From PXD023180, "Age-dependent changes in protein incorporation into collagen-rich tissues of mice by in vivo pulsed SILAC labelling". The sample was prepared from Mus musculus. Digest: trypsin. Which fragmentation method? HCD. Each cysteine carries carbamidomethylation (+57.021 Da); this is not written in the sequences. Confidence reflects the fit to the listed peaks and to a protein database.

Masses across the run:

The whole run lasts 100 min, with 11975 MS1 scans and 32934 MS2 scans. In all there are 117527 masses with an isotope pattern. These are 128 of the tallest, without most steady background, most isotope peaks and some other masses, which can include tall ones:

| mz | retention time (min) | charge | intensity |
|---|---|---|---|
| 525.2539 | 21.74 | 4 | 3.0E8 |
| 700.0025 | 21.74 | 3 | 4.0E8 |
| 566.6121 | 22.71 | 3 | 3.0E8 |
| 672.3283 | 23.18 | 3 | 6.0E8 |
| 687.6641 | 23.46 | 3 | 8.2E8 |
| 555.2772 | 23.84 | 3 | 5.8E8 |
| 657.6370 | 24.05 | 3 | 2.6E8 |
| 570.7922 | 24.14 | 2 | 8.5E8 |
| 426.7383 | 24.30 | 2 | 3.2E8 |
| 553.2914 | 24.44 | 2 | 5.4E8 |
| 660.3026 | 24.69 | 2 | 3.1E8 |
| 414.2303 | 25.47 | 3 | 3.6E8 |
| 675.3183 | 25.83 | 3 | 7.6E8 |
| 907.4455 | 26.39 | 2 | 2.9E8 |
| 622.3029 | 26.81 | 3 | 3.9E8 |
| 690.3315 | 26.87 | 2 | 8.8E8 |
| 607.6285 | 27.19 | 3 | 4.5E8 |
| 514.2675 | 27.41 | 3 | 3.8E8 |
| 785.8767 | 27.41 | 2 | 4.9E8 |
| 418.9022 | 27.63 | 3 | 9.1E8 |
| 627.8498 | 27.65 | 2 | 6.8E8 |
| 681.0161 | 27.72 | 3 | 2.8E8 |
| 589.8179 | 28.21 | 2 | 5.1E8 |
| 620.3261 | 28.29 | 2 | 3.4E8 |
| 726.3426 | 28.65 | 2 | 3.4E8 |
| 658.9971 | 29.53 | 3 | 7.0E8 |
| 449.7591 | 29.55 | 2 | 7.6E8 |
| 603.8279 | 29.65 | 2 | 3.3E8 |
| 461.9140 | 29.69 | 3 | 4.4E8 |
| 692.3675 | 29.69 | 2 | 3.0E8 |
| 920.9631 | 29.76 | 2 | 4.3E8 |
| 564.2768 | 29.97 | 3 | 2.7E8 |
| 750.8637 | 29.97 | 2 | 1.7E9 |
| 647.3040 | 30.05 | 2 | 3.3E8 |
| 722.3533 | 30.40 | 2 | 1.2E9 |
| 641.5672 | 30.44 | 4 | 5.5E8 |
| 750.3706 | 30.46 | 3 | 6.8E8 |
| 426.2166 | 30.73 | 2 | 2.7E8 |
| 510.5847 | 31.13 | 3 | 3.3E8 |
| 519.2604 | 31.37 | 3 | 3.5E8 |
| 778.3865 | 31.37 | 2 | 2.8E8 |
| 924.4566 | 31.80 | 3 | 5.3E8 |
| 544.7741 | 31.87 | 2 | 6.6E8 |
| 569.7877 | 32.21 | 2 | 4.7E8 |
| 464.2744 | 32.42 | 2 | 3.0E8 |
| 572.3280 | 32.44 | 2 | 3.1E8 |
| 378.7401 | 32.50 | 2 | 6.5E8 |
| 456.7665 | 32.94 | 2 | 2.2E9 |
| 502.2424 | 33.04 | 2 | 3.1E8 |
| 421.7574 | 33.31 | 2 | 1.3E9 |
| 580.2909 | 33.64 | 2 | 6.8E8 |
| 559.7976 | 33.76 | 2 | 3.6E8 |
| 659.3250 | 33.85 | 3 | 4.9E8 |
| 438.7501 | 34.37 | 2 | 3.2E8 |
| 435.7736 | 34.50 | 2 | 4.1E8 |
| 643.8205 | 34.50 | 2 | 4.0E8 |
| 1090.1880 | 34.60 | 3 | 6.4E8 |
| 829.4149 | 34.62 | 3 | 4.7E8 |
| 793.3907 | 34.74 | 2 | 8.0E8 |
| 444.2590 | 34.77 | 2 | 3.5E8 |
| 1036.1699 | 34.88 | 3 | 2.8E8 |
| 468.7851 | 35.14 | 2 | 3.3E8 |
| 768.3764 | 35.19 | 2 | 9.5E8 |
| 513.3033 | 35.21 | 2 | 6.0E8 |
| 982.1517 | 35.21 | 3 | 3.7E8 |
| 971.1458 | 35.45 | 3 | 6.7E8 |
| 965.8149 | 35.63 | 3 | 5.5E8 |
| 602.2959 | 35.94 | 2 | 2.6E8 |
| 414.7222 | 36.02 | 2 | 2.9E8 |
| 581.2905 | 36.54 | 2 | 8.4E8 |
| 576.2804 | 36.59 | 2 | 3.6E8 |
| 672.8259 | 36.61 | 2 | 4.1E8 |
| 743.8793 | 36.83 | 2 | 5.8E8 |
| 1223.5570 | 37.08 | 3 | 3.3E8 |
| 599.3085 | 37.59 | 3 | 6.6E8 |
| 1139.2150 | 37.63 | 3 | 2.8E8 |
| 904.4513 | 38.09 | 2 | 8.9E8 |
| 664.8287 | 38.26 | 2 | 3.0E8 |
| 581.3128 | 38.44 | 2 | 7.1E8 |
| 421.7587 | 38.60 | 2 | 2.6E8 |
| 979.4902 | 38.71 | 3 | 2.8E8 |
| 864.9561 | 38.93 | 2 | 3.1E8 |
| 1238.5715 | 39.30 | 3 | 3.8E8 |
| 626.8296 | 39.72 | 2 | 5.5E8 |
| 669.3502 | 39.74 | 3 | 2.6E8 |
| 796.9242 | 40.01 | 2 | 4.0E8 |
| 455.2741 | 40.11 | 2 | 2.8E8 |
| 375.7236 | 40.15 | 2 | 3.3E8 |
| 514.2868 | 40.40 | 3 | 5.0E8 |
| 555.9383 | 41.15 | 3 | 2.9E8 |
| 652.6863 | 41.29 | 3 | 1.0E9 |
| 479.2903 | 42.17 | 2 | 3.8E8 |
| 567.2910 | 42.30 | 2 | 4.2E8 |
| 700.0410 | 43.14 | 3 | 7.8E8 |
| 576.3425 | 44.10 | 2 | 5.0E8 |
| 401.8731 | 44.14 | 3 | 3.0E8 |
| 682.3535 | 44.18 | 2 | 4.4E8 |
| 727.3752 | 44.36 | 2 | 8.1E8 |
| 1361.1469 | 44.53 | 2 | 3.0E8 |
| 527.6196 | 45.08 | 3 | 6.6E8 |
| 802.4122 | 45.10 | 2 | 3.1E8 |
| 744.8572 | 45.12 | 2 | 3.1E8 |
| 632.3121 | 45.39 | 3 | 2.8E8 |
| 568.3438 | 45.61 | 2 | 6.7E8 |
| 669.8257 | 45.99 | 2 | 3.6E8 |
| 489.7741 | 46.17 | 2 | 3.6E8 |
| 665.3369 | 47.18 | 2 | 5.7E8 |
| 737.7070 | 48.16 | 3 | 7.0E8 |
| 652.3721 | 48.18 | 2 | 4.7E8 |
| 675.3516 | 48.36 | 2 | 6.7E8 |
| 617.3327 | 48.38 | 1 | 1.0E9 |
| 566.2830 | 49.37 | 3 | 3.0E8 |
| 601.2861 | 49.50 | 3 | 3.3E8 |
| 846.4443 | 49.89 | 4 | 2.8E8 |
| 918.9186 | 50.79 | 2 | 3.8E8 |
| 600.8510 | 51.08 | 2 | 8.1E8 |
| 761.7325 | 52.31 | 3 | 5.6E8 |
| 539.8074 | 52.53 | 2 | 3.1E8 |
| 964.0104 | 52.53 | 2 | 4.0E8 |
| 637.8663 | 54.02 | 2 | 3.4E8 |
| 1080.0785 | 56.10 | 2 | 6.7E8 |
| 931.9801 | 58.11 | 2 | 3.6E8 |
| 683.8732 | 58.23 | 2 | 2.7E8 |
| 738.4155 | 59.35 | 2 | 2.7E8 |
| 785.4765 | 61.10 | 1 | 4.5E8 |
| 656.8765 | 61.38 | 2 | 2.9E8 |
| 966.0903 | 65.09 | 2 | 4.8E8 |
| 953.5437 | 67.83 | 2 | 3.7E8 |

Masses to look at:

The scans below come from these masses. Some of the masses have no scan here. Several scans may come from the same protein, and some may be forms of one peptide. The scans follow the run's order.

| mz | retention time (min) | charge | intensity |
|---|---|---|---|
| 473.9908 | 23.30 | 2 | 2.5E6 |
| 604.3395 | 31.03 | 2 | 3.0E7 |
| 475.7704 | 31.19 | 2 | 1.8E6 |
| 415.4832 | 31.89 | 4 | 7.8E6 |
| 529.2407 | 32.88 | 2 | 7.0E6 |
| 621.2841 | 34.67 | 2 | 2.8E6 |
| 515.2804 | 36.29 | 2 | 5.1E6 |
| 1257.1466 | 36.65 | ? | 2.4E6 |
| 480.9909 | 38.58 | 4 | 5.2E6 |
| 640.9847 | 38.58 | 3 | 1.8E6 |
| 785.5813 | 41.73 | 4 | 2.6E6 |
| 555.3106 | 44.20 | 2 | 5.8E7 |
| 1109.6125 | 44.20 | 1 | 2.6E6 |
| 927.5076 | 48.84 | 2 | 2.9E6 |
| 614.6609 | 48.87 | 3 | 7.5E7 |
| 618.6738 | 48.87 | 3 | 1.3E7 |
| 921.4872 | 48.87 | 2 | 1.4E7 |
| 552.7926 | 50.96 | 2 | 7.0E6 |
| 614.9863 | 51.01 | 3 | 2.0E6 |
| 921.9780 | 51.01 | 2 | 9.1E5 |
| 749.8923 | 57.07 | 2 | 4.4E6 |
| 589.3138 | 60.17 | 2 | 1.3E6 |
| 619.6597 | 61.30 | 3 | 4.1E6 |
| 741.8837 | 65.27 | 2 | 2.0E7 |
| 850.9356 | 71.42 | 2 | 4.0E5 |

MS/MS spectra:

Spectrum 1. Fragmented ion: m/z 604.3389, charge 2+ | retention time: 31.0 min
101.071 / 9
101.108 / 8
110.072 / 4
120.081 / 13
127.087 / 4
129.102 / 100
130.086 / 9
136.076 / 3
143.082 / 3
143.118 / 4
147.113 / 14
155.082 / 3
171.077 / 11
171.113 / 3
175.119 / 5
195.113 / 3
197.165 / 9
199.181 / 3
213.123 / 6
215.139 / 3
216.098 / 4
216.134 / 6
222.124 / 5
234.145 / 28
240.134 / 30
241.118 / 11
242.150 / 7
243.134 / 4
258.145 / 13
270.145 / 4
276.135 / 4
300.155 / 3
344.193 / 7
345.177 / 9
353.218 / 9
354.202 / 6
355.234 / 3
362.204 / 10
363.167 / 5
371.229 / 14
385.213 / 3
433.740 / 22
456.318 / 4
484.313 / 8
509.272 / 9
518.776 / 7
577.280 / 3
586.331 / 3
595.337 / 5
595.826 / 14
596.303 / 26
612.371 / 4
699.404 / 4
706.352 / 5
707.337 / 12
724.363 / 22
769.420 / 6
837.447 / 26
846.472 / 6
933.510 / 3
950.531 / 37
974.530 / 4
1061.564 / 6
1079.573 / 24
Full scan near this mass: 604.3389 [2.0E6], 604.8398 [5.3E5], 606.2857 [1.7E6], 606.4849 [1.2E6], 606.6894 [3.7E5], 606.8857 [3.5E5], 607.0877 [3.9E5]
Top candidate: KELLQSFQSK, 0.99
From: Clusterin (Clu, Q06890)
Labelled peaks:
101.071 Imm-Q
101.108 a1
120.081 Imm-F
129.102 y1-H2O
130.086 y1-NH3
147.113 y1
215.139 int EL-CO
216.098 int QS
216.134 y2-H2O
234.145 y2
240.134 b2-H2O
241.118 b2-NH3
242.150 int LQ
243.134 int EL
258.145 b2
276.135 int FQ
344.193 y3-H2O
345.177 y3-NH3
353.218 b3-H2O
354.202 b3-NH3
355.234 int LLQ
362.204 y3
363.167 int QSF
371.229 b3
456.318 a4
484.313 b4
509.272 y4
595.337 precursor-H2O^2+
595.826 precursor-NH3^2+
596.303 y5
612.371 b5
699.404 b6
706.352 y6-H2O
707.337 y6-NH3
724.363 y6
837.447 y7
846.472 b7
933.510 y8-NH3
950.531 y8
974.530 b8
1061.564 b9
1079.573 y9

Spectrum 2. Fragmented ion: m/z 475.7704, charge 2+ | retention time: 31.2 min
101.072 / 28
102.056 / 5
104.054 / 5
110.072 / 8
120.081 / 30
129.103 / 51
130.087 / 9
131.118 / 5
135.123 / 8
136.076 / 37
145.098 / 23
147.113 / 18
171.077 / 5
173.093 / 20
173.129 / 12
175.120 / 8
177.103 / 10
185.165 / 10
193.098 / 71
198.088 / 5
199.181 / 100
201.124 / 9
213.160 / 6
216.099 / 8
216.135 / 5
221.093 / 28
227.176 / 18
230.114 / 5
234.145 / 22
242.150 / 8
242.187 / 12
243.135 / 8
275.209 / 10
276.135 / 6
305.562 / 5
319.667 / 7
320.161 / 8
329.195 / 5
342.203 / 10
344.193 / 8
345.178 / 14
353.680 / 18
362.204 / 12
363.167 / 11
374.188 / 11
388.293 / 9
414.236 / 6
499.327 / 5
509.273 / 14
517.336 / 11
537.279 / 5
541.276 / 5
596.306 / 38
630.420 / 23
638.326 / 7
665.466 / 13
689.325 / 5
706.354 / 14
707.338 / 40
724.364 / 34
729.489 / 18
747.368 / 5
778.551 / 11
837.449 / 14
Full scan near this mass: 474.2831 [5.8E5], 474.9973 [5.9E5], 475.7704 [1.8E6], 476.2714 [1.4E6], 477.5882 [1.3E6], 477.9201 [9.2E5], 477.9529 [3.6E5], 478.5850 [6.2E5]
Relative to scan 1, the neutral mass is about 257.14 Da lighter. The peaks in common include scan 1's y1, y2, y3, y4, y5, y6 and y7. Shifted by that mass: that scan's b4 to 227.176 (b2 here).
Top candidate: LLQSFQSK, 0.99
From: Clusterin (Clu, Q06890)
Labelled peaks:
101.072 Imm-Q
120.081 Imm-F
129.103 y1-H2O
130.087 y1-NH3
147.113 y1
198.088 int QS-H2O
199.181 a2
216.099 int QS
216.135 y2-H2O
227.176 b2
234.145 y2
242.150 int LQ
276.135 int FQ
344.193 y3-H2O
345.178 y3-NH3
353.680 y6-H2O^2+
362.204 y3
363.167 int QSF
509.273 y4
596.306 y5
706.354 y6-H2O
707.338 y6-NH3
724.364 y6
837.449 y7

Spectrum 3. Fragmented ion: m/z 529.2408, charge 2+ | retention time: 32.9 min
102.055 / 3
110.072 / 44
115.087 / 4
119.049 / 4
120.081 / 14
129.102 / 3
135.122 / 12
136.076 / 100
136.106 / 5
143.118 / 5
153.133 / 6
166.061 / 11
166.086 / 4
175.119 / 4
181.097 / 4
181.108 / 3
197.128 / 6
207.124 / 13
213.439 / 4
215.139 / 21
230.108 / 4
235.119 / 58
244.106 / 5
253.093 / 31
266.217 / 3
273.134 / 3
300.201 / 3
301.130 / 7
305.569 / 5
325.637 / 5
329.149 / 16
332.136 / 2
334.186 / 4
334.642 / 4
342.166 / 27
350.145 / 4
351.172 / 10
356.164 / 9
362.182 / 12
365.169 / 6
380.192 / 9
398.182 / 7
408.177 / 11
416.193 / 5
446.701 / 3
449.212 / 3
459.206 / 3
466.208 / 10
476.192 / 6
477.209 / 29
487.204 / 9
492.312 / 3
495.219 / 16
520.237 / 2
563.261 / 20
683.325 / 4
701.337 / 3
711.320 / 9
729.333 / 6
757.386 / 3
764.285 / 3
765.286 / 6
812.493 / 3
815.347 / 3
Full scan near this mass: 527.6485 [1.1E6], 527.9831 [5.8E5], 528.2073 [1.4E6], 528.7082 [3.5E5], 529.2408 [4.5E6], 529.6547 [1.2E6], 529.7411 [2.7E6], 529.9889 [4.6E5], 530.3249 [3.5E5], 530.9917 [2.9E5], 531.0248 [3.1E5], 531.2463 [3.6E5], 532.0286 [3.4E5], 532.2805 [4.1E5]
Top candidate: ELHDPHYF, 0.99
From: Clusterin (Clu, Q06890)
Labelled peaks:
102.055 a1
110.072 Imm-H
120.081 Imm-F
136.076 Imm-Y
166.086 y1
207.124 int PH-CO
215.139 a2
235.119 int PH
253.093 int HD
273.134 int HY-CO
301.130 int HY
329.149 y2
350.145 int HDP
356.164 b6-H2O^2+
362.182 b3-H2O
365.169 b6^2+
380.192 b3
398.182 int PHY
408.177 y6^2+
446.701 b7^2+
466.208 y3
477.209 b4-H2O
487.204 int HDPH
495.219 b4
520.237 precursor-H2O^2+
563.261 y4
701.337 a6
711.320 b6-H2O
729.333 b6
815.347 y6

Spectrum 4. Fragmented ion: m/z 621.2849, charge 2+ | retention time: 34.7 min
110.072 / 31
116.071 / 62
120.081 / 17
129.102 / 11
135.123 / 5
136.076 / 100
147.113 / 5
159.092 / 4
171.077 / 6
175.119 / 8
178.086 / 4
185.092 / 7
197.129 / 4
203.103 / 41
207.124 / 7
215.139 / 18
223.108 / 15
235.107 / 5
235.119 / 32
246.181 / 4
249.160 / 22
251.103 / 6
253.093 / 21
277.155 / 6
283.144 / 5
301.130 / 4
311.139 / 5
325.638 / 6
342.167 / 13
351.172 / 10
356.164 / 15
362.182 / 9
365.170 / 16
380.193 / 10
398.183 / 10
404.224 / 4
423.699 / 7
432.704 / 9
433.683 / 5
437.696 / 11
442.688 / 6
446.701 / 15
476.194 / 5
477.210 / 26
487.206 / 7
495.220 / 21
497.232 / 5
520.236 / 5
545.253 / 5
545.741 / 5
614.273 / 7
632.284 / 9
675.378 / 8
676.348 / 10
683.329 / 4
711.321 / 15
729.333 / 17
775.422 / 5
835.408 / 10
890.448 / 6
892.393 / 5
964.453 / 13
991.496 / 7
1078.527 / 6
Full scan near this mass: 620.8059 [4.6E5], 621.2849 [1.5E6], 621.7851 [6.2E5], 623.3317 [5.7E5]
Against scan 3, this peptide measures about 184.09 Da heavier. Recurring here: scan 3's b3, b4, b6, b6^2+ and b7^2+.
Top candidate: ELHDPHYFSP, 0.99
From: Clusterin (Clu, Q06890)
Labelled peaks:
110.072 Imm-H
116.071 y1
120.081 Imm-F
136.076 Imm-Y
185.092 y2-H2O
203.103 y2
207.124 int PH-CO
215.139 a2
235.107 int FS
235.119 int PH
253.093 int HD
283.144 int YF-CO
301.130 int HY
311.139 int YF
356.164 b6-H2O^2+
362.182 b3-H2O
365.170 b6^2+
380.193 b3
398.183 int PHY
437.696 b7-H2O^2+
446.701 b7^2+
477.210 b4-H2O
487.206 int HDPH
495.220 b4
520.236 b8^2+
545.253 int PHYF
632.284 y5-H2O
711.321 b6-H2O
729.333 b6
892.393 b7

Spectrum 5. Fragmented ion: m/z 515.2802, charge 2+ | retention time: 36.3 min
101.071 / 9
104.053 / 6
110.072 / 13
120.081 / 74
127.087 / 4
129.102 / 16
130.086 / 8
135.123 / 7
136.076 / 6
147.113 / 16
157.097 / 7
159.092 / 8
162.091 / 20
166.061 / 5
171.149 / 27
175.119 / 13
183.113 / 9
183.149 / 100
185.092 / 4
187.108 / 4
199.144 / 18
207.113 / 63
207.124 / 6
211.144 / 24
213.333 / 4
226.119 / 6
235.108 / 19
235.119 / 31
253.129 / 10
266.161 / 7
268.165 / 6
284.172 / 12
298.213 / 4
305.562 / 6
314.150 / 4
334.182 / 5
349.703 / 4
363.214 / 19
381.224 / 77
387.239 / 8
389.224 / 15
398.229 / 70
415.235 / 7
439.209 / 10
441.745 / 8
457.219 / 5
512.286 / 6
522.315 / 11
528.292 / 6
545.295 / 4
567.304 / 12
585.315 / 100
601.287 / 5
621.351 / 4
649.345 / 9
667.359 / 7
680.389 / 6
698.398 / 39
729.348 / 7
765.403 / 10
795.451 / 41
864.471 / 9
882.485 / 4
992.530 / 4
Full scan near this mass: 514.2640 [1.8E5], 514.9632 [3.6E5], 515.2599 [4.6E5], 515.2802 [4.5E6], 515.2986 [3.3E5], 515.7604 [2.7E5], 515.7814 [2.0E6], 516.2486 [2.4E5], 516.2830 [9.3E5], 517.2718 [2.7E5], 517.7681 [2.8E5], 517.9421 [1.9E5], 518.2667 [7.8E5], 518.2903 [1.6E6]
Top candidate: FSPIGFPHK, 0.99
From: Clusterin (Clu, Q06890)
Labelled peaks:
110.072 Imm-H
120.081 Imm-F
129.102 y1-H2O
130.086 y1-NH3
147.113 y1
157.097 int SP-CO
183.149 int PI-CO
185.092 int SP
207.113 a2
207.124 int PH-CO
211.144 int PI
235.108 b2
235.119 int PH
266.161 y2-H2O
268.165 int PIG
284.172 y2
314.150 b3-H2O
349.703 y6^2+
363.214 y3-H2O
381.224 y3
398.229 y7^2+
415.235 int PIGF
439.209 int GFPH
441.745 y8^2+
512.286 int PIGFP
528.292 y4
585.315 y5
649.345 int PIGFPH
698.398 y6
795.451 y7
864.471 y8-H2O
882.485 y8

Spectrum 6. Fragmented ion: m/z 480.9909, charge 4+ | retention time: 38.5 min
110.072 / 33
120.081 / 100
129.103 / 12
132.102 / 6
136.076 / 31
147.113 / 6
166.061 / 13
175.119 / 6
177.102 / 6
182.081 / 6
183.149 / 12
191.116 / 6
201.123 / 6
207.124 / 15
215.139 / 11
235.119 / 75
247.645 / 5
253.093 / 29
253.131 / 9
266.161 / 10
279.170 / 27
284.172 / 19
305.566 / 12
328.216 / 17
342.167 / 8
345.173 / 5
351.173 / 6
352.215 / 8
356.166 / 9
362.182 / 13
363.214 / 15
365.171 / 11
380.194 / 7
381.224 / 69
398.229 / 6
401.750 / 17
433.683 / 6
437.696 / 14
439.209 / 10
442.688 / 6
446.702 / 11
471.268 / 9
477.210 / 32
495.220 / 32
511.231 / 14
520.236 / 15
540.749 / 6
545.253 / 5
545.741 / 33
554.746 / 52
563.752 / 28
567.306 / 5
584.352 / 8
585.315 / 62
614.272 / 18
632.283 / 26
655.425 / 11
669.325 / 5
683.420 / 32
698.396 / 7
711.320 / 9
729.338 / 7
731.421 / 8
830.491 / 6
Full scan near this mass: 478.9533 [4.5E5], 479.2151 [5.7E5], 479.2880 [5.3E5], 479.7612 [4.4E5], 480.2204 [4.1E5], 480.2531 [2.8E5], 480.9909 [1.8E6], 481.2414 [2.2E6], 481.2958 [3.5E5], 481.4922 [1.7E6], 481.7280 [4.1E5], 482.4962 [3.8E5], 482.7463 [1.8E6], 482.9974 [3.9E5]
Against scan 4, this peptide measures about 679.38 Da heavier. Shared peaks include that scan's b3, b4, b6, b6^2+, b7^2+ and b8^2+.
Top candidate: ELHDPHYFSPIGFPHK, 0.99
From: Clusterin (Clu, Q06890)
Labelled peaks:
110.072 Imm-H
120.081 Imm-F
129.103 y1-H2O
136.076 Imm-Y
147.113 y1
191.116 y3^2+
207.124 int PH-CO
215.139 a2
235.119 int PH
253.093 int HD
266.161 y2-H2O
284.172 y2
356.166 b6-H2O^2+
362.182 b3-H2O
363.214 y3-H2O
365.171 b6^2+
380.194 b3
381.224 y3
398.229 y7^2+
437.696 b7-H2O^2+
439.209 int GFPH
446.702 b7^2+
477.210 b4-H2O
495.220 b4
511.231 b8-H2O^2+
520.236 b8^2+
545.253 int PHYF
554.746 b9-H2O^2+
563.752 b9^2+
585.315 y5
632.283 int PHYFS
698.396 y6
711.320 b6-H2O
729.338 b6

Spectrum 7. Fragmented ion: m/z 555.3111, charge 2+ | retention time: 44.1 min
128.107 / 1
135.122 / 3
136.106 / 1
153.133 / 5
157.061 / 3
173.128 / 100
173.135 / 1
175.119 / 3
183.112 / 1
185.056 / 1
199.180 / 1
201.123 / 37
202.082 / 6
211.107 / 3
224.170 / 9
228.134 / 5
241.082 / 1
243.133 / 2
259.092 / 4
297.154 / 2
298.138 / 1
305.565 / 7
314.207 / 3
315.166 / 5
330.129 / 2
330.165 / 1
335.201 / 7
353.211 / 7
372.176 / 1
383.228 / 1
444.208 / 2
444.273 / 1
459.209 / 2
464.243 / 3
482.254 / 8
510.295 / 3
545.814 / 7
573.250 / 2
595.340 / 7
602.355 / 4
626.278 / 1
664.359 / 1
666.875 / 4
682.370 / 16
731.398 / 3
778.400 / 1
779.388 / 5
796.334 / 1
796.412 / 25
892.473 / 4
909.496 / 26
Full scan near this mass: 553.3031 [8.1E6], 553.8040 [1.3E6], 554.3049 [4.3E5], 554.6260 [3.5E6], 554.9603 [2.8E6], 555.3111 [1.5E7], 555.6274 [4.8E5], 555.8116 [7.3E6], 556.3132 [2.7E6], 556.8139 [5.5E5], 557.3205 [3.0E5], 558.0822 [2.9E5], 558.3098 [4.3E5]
Top candidate: SLLNSLEEAK[Label:13C(6)], 0.99
From: Clusterin (Clu, Q06890)
Labelled peaks:
135.122 y1-H2O
136.106 y1-NH3
153.133 y1
173.128 a2
183.112 b2-H2O
201.123 b2
202.082 int NS
224.170 y2
228.134 int LN
241.082 int EE-H2O
243.133 int LE
259.092 int EE
297.154 int LNS-H2O
314.207 b3
315.166 int LNS
330.129 int EEA
330.165 int SLE
335.201 y3-H2O
353.211 y3
372.176 int LEE
444.208 int NSLE
459.209 int SLEE
464.243 y4-H2O
482.254 y4
595.340 y5
664.359 y6-H2O
682.370 y6
778.400 y7-H2O
779.388 y7-NH3
796.412 y7
892.473 y8-NH3
909.496 y8

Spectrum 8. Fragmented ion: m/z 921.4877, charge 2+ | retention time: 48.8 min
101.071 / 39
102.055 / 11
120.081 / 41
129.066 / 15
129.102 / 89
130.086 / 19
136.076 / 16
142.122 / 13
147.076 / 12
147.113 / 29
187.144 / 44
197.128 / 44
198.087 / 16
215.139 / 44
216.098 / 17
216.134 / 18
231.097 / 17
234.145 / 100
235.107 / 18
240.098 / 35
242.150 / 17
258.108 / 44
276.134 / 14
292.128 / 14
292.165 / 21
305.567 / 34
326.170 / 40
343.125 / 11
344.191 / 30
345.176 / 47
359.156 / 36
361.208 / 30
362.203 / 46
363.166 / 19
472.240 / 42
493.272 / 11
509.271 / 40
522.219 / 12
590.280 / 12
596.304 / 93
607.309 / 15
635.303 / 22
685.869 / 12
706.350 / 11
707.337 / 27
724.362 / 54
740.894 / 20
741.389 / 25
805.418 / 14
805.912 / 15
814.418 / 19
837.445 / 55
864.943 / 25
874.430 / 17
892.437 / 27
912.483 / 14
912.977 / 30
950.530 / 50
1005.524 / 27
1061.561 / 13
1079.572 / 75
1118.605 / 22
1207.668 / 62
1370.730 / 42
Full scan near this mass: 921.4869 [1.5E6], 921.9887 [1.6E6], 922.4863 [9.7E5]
Relative to scan 1, this peptide measures about 634.30 Da heavier. The peaks in common include that scan's y2, y3, y4, y5, y6, y7, y8 and y9. Moved by the same mass: that scan's b2 to 892.437 (b7 here), b3 to 1005.524 (b8 here), b4 to 1118.605 (b9 here).
Top candidate: LTEQYKELLQSFQSK, 0.99
From: Clusterin (Clu, Q06890)
Labelled peaks:
101.071 Imm-Q
102.055 Imm-E
120.081 Imm-F
129.102 y1-H2O
130.086 y1-NH3
136.076 Imm-Y
147.113 y1
187.144 a2
197.128 b2-H2O
198.087 int QS-H2O
215.139 b2
216.098 int QS
216.134 y2-H2O
231.097 int TE
234.145 y2
235.107 int SF
240.098 int EQ-H2O
242.150 int LQ
258.108 int EQ
276.134 int FQ
292.128 int QY
292.165 int YK
326.170 b3-H2O
344.191 y3-H2O
345.176 y3-NH3
359.156 int TEQ
362.203 y3
363.166 int QSF
472.240 b4
509.271 y4
522.219 int TEQY
596.304 y5
607.309 a5
635.303 b5
685.869 y11^2+
706.350 y6-H2O
707.337 y6-NH3
724.362 y6
740.894 b12^2+
741.389 y12-NH3^2+
805.418 y13-H2O^2+
805.912 y13-NH3^2+
814.418 y13^2+
837.445 y7
864.943 y14^2+
874.430 b7-H2O
892.437 b7
912.483 precursor-H2O^2+
912.977 precursor-NH3^2+
950.530 y8
1005.524 b8
1061.561 y9-H2O
1079.572 y9
1118.605 b9
1207.668 y10
1370.730 y11

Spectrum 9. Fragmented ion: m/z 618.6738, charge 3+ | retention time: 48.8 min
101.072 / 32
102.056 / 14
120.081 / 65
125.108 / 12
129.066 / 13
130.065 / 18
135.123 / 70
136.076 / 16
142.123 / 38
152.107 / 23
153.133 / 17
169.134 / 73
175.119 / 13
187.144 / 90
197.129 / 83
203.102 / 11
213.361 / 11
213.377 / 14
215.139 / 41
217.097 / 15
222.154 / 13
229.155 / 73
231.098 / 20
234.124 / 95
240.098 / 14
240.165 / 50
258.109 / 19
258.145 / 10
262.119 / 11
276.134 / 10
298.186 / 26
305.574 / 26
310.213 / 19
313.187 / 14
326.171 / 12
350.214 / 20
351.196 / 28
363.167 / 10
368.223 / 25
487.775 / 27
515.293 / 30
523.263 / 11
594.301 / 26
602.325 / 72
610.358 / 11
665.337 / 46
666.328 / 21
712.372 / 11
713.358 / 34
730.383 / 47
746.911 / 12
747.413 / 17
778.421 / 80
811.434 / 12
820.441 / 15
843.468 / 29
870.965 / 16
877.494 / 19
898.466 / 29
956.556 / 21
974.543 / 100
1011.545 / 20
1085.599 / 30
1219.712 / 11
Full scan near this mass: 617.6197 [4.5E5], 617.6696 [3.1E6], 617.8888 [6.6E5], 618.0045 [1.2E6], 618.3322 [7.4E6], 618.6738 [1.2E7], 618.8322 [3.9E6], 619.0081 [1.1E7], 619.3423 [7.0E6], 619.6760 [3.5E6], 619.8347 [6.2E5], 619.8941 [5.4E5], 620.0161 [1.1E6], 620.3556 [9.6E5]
Compared with scan 8, this peptide measures about 12.04 Da heavier. Shared peaks include that scan's b2. Shifted by that mass, divided by the ion's charge: scan 8's y10 to 1219.712, y13^2+ to 820.441, y14^2+ to 870.965.
Top candidate: LTEQYK[Label:13C(6)]ELLQSFQSK[Label:13C(6)], 0.99
From: Clusterin (Clu, Q06890)
Labelled peaks:
101.072 Imm-Q
102.056 Imm-E
120.081 Imm-F
135.123 y1-H2O
136.076 Imm-Y
153.133 y1
187.144 a2
197.129 b2-H2O
203.102 int TE-CO
215.139 b2
222.154 y2-H2O
231.098 int TE
240.098 int EQ-H2O
240.165 y2
258.109 int EQ
276.134 int FQ
298.186 int YK[Label:13C(6)]
326.171 b3-H2O
350.214 y3-H2O
351.196 y3-NH3
363.167 int QSF
368.223 y3
515.293 y4
602.325 y5
610.358 y10^2+
712.372 y6-H2O
713.358 y6-NH3
730.383 y6
746.911 y12-H2O^2+
747.413 y12-NH3^2+
811.434 y13-H2O^2+
820.441 y13^2+
843.468 y7
870.965 y14^2+
898.466 b7
956.556 y8
1011.545 b8
1085.599 y9
1219.712 y10

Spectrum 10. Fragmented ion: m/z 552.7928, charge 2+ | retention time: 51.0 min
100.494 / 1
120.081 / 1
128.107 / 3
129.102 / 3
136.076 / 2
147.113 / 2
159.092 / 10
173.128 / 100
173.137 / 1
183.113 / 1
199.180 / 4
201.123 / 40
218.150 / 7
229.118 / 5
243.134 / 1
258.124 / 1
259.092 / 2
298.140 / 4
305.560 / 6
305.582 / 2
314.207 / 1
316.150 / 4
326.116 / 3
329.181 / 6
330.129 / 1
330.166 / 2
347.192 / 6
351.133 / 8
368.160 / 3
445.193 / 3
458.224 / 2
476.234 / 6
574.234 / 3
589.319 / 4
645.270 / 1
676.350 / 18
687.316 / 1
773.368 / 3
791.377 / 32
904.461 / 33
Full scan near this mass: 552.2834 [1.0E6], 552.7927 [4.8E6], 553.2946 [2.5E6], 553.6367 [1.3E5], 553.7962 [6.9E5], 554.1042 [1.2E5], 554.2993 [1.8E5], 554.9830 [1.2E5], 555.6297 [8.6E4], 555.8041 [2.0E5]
Compared with scan 7, the neutral mass is about 5.04 Da lighter. Shared peaks include scan 7's b2 and b3. Shifted by that mass: that scan's y7 to 791.377, y8 to 904.461.
Top candidate: SLLN[Deamidated]SLEEAK, 0.99
From: Clusterin (Clu, Q06890)
Labelled peaks:
129.102 y1-H2O
147.113 y1
173.128 a2
183.113 b2-H2O
201.123 b2
218.150 y2
229.118 int LN[Deamidated]
243.134 int LE
259.092 int EE
298.140 int LN[Deamidated]S-H2O
314.207 b3
316.150 int LN[Deamidated]S
329.181 y3-H2O
330.129 int EEA
330.166 y3-NH3
347.192 y3
445.193 int N[Deamidated]SLE
458.224 y4-H2O
476.234 y4
589.319 y5
676.350 y6
773.368 y7-H2O
791.377 y7
904.461 y8

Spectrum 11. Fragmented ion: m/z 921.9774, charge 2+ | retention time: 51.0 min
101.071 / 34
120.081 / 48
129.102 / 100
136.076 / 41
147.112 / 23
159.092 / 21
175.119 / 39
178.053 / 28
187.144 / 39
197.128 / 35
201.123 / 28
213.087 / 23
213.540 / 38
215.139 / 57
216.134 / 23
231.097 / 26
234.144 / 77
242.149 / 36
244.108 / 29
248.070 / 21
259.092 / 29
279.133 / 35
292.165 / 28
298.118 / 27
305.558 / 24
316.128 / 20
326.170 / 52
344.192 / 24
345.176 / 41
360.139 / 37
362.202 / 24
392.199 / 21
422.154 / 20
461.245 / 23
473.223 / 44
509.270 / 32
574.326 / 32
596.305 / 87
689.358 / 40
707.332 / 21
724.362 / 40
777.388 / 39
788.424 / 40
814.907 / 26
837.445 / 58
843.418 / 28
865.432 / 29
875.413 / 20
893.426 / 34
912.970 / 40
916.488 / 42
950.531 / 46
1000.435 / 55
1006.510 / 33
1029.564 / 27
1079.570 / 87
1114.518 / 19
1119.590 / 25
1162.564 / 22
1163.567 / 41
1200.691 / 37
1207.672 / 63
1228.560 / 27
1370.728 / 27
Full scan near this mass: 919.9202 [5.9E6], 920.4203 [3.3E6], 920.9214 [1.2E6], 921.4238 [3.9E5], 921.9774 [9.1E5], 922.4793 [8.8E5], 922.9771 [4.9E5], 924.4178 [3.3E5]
Against scan 8, the neutral mass is about 0.98 Da heavier. Shared peaks include scan 8's y4, y5, y6, y7, y8, y9, y10 and y11. Moved by the same mass, divided by the ion's charge: that scan's b4 to 473.223, b7 to 893.426, b8 to 1006.510, b9 to 1119.590, y13^2+ to 814.907.
Top candidate: LTEQ[Deamidated]YKELLQSFQSK, 0.99
From: Clusterin (Clu, Q06890)
Labelled peaks:
101.071 Imm-Q
120.081 Imm-F
129.102 y1-H2O
136.076 Imm-Y
147.112 y1
187.144 a2
197.128 b2-H2O
213.087 int TE-H2O
215.139 b2
216.134 y2-H2O
231.097 int TE
234.144 y2
242.149 int LQ
259.092 int EQ[Deamidated]
292.165 int YK
326.170 b3-H2O
344.192 y3-H2O
345.176 y3-NH3
360.139 int TEQ[Deamidated]
362.202 y3
422.154 int EQ[Deamidated]Y
473.223 b4
509.270 y4
596.305 y5
707.332 y6-NH3
724.362 y6
814.907 y13^2+
837.445 y7
865.432 y14^2+
875.413 b7-H2O
893.426 b7
912.970 precursor-H2O^2+
950.531 y8
1006.510 b8
1079.570 y9
1119.590 b9
1207.672 y10
1370.728 y11

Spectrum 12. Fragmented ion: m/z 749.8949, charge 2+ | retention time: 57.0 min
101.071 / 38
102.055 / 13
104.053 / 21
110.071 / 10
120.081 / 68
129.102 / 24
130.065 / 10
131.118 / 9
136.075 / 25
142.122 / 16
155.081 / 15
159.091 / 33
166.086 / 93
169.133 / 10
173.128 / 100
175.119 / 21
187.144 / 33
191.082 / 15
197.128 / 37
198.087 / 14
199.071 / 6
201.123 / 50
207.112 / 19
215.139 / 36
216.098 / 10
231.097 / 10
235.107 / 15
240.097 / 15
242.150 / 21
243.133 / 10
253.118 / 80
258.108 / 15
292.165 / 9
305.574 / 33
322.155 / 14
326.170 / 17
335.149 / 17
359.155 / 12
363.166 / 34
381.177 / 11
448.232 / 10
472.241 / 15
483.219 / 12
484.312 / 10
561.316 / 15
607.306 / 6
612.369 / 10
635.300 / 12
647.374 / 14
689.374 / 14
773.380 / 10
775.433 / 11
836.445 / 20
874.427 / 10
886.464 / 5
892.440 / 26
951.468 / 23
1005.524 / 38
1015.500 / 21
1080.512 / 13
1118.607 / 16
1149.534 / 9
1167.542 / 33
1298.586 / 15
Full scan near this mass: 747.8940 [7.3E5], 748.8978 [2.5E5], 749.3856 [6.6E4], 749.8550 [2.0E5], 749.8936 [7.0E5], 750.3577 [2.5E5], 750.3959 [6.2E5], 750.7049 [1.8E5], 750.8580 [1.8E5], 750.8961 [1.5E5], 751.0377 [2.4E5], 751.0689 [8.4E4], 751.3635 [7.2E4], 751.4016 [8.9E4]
Relative to scan 8, the neutral mass is about 343.19 Da lighter. The peaks in common include that scan's b2, b4, b5, b7, b8 and b9. Moved by the same mass: that scan's y4 to 166.086 (y1 here), y5 to 253.118 (y2 here), y6 to 381.177 (y3 here).
Top candidate: LTEQYKELLQSF, 0.99
From: Clusterin (Clu, Q06890)
Labelled peaks:
101.071 Imm-Q
102.055 Imm-E
120.081 Imm-F
136.075 Imm-Y
166.086 y1
187.144 a2
197.128 b2-H2O
198.087 int QS-H2O
215.139 b2
216.098 int QS
231.097 int TE
235.107 y2-H2O
240.097 int EQ-H2O
242.150 int LQ
243.133 int EL
253.118 y2
258.108 int EQ
292.165 int YK
326.170 b3-H2O
359.155 int TEQ
363.166 y3-H2O
381.177 y3
472.241 b4
484.312 int KELL
607.306 a5
635.300 b5
874.427 b7-H2O
892.440 b7
1005.524 b8
1118.607 b9

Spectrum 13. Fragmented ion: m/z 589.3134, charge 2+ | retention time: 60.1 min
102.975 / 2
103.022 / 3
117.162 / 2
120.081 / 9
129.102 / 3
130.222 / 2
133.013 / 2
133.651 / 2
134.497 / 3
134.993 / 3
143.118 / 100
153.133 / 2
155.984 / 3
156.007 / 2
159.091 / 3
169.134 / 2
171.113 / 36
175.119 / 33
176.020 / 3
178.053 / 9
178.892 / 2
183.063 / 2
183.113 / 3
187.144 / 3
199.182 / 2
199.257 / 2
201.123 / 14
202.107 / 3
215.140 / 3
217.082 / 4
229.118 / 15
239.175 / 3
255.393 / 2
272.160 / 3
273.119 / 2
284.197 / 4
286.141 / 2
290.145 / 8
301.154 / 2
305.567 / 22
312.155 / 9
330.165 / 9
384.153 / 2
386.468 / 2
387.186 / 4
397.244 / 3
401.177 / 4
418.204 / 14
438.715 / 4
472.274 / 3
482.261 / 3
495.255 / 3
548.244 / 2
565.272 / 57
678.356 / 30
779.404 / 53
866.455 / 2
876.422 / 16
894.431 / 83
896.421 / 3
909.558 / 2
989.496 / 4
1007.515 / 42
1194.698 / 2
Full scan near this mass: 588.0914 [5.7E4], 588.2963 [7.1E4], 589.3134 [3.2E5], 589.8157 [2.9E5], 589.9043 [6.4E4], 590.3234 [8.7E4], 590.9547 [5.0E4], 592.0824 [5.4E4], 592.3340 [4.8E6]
Top candidate: GIIDTLFQDR, 0.99
From: Clusterin (Clu, Q06890)
Labelled peaks:
120.081 Imm-F
143.118 a2
171.113 b2
175.119 y1
187.144 int TL-CO
201.123 int ID-CO
215.140 int TL
217.082 int DT
229.118 int ID
273.119 y2-NH3
284.197 b3
290.145 y2
312.155 int IDT-H2O
330.165 int IDT
401.177 y3-NH3
418.204 y3
438.715 y7-H2O^2+
482.261 b5-H2O
495.255 y8-H2O^2+
548.244 y4-NH3
565.272 y4
678.356 y5
779.404 y6
876.422 y7-H2O
894.431 y7
989.496 y8-H2O
1007.515 y8

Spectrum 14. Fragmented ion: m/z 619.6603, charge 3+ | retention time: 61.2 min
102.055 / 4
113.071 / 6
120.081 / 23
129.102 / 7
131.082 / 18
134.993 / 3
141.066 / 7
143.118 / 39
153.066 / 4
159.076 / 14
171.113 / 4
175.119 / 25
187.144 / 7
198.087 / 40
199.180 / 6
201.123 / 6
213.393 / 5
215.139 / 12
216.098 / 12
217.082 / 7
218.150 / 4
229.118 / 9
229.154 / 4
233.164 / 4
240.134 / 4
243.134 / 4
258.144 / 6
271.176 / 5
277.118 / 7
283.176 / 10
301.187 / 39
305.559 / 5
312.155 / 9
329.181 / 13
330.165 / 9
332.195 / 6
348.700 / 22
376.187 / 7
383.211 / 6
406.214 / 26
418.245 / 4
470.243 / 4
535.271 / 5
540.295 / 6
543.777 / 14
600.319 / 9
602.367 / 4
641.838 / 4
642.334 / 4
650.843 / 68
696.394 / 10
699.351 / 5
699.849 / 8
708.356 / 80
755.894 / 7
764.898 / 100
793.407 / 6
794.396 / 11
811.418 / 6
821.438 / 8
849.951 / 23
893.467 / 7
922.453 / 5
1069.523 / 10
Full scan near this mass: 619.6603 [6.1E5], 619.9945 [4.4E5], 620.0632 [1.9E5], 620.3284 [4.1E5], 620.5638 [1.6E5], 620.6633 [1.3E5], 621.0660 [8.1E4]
Top candidate: ASGIIDTLFQDRFFAR, 0.99
From: Clusterin (Clu, Q06890)
Labelled peaks:
120.081 Imm-F
131.082 a2
141.066 b2-H2O
143.118 int GI-CO
159.076 b2
171.113 int GI
175.119 y1
187.144 int TL-CO
198.087 b3-H2O
201.123 int ID-CO
215.139 int TL
216.098 b3
217.082 int DT
229.118 int ID
240.134 int SGI-H2O
258.144 int SGI
301.187 a4
312.155 int IDT-H2O
329.181 b4
330.165 int IDT
348.700 y5^2+
406.214 y6^2+
470.243 y7^2+
540.295 y4
543.777 y8^2+
600.319 y9^2+
641.838 y10-H2O^2+
642.334 y10-NH3^2+
650.843 y10^2+
696.394 y5
699.351 y11-H2O^2+
699.849 y11-NH3^2+
708.356 y11^2+
755.894 y12-H2O^2+
764.898 y12^2+
793.407 y6-H2O
794.396 y6-NH3
811.418 y6
821.438 y13^2+
849.951 y14^2+
893.467 y15^2+
922.453 y7-NH3
1069.523 y8-NH3

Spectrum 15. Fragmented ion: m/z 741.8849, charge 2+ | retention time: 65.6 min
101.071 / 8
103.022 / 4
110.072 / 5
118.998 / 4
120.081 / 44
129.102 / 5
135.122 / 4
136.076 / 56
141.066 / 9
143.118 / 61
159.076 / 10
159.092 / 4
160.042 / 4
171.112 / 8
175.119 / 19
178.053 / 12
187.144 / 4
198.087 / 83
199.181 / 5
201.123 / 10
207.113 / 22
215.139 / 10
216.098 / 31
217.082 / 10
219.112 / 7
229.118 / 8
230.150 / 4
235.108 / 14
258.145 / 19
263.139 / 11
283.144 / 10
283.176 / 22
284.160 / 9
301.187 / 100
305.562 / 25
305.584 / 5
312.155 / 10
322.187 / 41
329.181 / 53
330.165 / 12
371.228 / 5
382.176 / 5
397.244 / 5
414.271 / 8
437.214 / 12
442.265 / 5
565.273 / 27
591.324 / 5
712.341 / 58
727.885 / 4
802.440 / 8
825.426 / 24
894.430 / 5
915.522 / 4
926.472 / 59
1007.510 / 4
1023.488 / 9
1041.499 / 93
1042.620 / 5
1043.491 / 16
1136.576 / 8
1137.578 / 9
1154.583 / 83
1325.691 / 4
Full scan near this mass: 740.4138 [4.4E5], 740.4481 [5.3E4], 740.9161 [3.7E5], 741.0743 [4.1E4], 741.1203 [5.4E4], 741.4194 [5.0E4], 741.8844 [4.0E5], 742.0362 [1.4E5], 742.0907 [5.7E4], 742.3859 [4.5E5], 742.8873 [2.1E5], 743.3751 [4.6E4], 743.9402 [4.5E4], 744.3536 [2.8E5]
Against scan 14, the neutral mass is about 374.20 Da lighter. Recurring here: scan 14's b2, b3 and b4. Moved by the same mass: scan 14's y5 to 322.187 (y2 here), y6 to 437.214 (y3 here).
Top candidate: ASGIIDTLFQDRF, 0.99
From: Clusterin (Clu, Q06890)
Labelled peaks:
101.071 Imm-Q
120.081 Imm-F
141.066 b2-H2O
143.118 int GI-CO
159.076 b2
171.112 int GI
187.144 int TL-CO
198.087 b3-H2O
201.123 int ID-CO
215.139 int TL
216.098 b3
217.082 int DT
229.118 int ID
258.145 int SGI
301.187 a4
312.155 int IDT-H2O
322.187 y2
329.181 b4
330.165 int IDT
371.228 int SGII
414.271 a5
437.214 y3
442.265 b5
565.273 y4
712.341 y5
825.426 y6
926.472 y7
1023.488 y8-H2O
1041.499 y8
1136.576 y9-H2O
1137.578 y9-H2O 13C
1154.583 y9

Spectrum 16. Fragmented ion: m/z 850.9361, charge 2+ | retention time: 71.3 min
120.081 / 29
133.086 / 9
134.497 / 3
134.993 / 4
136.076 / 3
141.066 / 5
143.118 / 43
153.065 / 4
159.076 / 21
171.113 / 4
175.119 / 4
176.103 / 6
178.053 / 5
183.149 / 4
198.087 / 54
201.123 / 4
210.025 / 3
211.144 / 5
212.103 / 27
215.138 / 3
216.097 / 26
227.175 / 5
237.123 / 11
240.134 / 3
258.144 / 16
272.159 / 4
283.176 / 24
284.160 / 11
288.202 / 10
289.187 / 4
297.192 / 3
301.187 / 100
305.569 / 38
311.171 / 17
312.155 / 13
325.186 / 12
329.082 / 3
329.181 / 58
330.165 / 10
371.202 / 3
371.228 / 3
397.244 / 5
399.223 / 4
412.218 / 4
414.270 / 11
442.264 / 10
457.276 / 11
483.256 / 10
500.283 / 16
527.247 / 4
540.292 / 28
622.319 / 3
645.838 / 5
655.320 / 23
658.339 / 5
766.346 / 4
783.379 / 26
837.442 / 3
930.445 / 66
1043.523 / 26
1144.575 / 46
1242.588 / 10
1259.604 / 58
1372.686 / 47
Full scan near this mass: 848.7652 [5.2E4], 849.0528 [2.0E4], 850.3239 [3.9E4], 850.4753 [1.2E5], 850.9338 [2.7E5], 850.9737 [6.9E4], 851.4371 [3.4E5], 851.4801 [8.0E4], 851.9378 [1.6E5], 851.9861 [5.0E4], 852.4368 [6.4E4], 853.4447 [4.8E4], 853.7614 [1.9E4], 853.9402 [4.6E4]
Relative to scan 14, the neutral mass is about 156.10 Da lighter. Shared peaks include that scan's b2, b3 and b4. Moved by the same mass: scan 14's y5 to 540.292 (y4 here), y6 to 655.320 (y5 here).
Top candidate: ASGIIDTLFQDRFFA, 0.99
From: Clusterin (Clu, Q06890)
Labelled peaks:
120.081 Imm-F
141.066 b2-H2O
143.118 int GI-CO
159.076 b2
171.113 int GI
198.087 b3-H2O
215.138 int TL
216.097 b3
227.175 int II
237.123 y2
240.134 int SGI-H2O
258.144 int SGI
301.187 a4
311.171 b4-H2O
312.155 int IDT-H2O
329.181 b4
330.165 int IDT
371.228 int SGII
399.223 int GIID
414.270 a5
442.264 b5
540.292 y4
655.320 y5
658.339 b7
766.346 y6-NH3
783.379 y6
930.445 y7
1043.523 y8
1144.575 y9
1242.588 y10-NH3
1259.604 y10
1372.686 y11

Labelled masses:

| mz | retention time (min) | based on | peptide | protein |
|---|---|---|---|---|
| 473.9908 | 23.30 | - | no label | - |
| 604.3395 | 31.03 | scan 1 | KELLQSFQSK | Clu |
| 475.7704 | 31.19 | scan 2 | LLQSFQSK | Clu |
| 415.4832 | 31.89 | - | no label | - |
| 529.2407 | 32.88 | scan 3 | ELHDPHYF | Clu |
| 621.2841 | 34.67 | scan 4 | ELHDPHYFSP | Clu |
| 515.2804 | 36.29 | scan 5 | FSPIGFPHK | Clu |
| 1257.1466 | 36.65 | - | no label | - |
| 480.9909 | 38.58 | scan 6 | ELHDPHYFSPIGFPHK | Clu |
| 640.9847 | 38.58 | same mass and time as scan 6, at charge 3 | ELHDPHYFSPIGFPHK | Clu |
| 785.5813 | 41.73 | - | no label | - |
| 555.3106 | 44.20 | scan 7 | SLLNSLEEAK[Label:13C(6)] | Clu |
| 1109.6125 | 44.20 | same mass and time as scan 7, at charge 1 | SLLNSLEEAK[Label:13C(6)] | Clu |
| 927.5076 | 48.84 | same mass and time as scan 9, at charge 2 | LTEQYK[Label:13C(6)]ELLQSFQSK[Label:13C(6)] | Clu |
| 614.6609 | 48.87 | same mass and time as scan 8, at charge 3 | LTEQYKELLQSFQSK | Clu |
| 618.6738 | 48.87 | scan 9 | LTEQYK[Label:13C(6)]ELLQSFQSK[Label:13C(6)] | Clu |
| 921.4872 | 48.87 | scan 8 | LTEQYKELLQSFQSK | Clu |
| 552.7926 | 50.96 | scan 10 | SLLN[Deamidated]SLEEAK | Clu |
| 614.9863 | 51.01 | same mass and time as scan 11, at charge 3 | LTEQ[Deamidated]YKELLQSFQSK | Clu |
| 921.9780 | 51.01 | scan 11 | LTEQ[Deamidated]YKELLQSFQSK | Clu |
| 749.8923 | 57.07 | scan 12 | LTEQYKELLQSF | Clu |
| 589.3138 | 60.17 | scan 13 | GIIDTLFQDR | Clu |
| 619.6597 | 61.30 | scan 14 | ASGIIDTLFQDRFFAR | Clu |
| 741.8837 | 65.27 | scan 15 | ASGIIDTLFQDRF | Clu |
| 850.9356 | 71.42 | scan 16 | ASGIIDTLFQDRFFA | Clu |

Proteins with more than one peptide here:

- Scans 1, 2, 3, 4, 5, 6, 7, 8, 9, 10, 11, 12, 13, 14, 15 and 16: 13 peptides of Clusterin (Clu, Q06890). These scans cover residues 68-77, 182-213 and 336-350 of its 448 residues.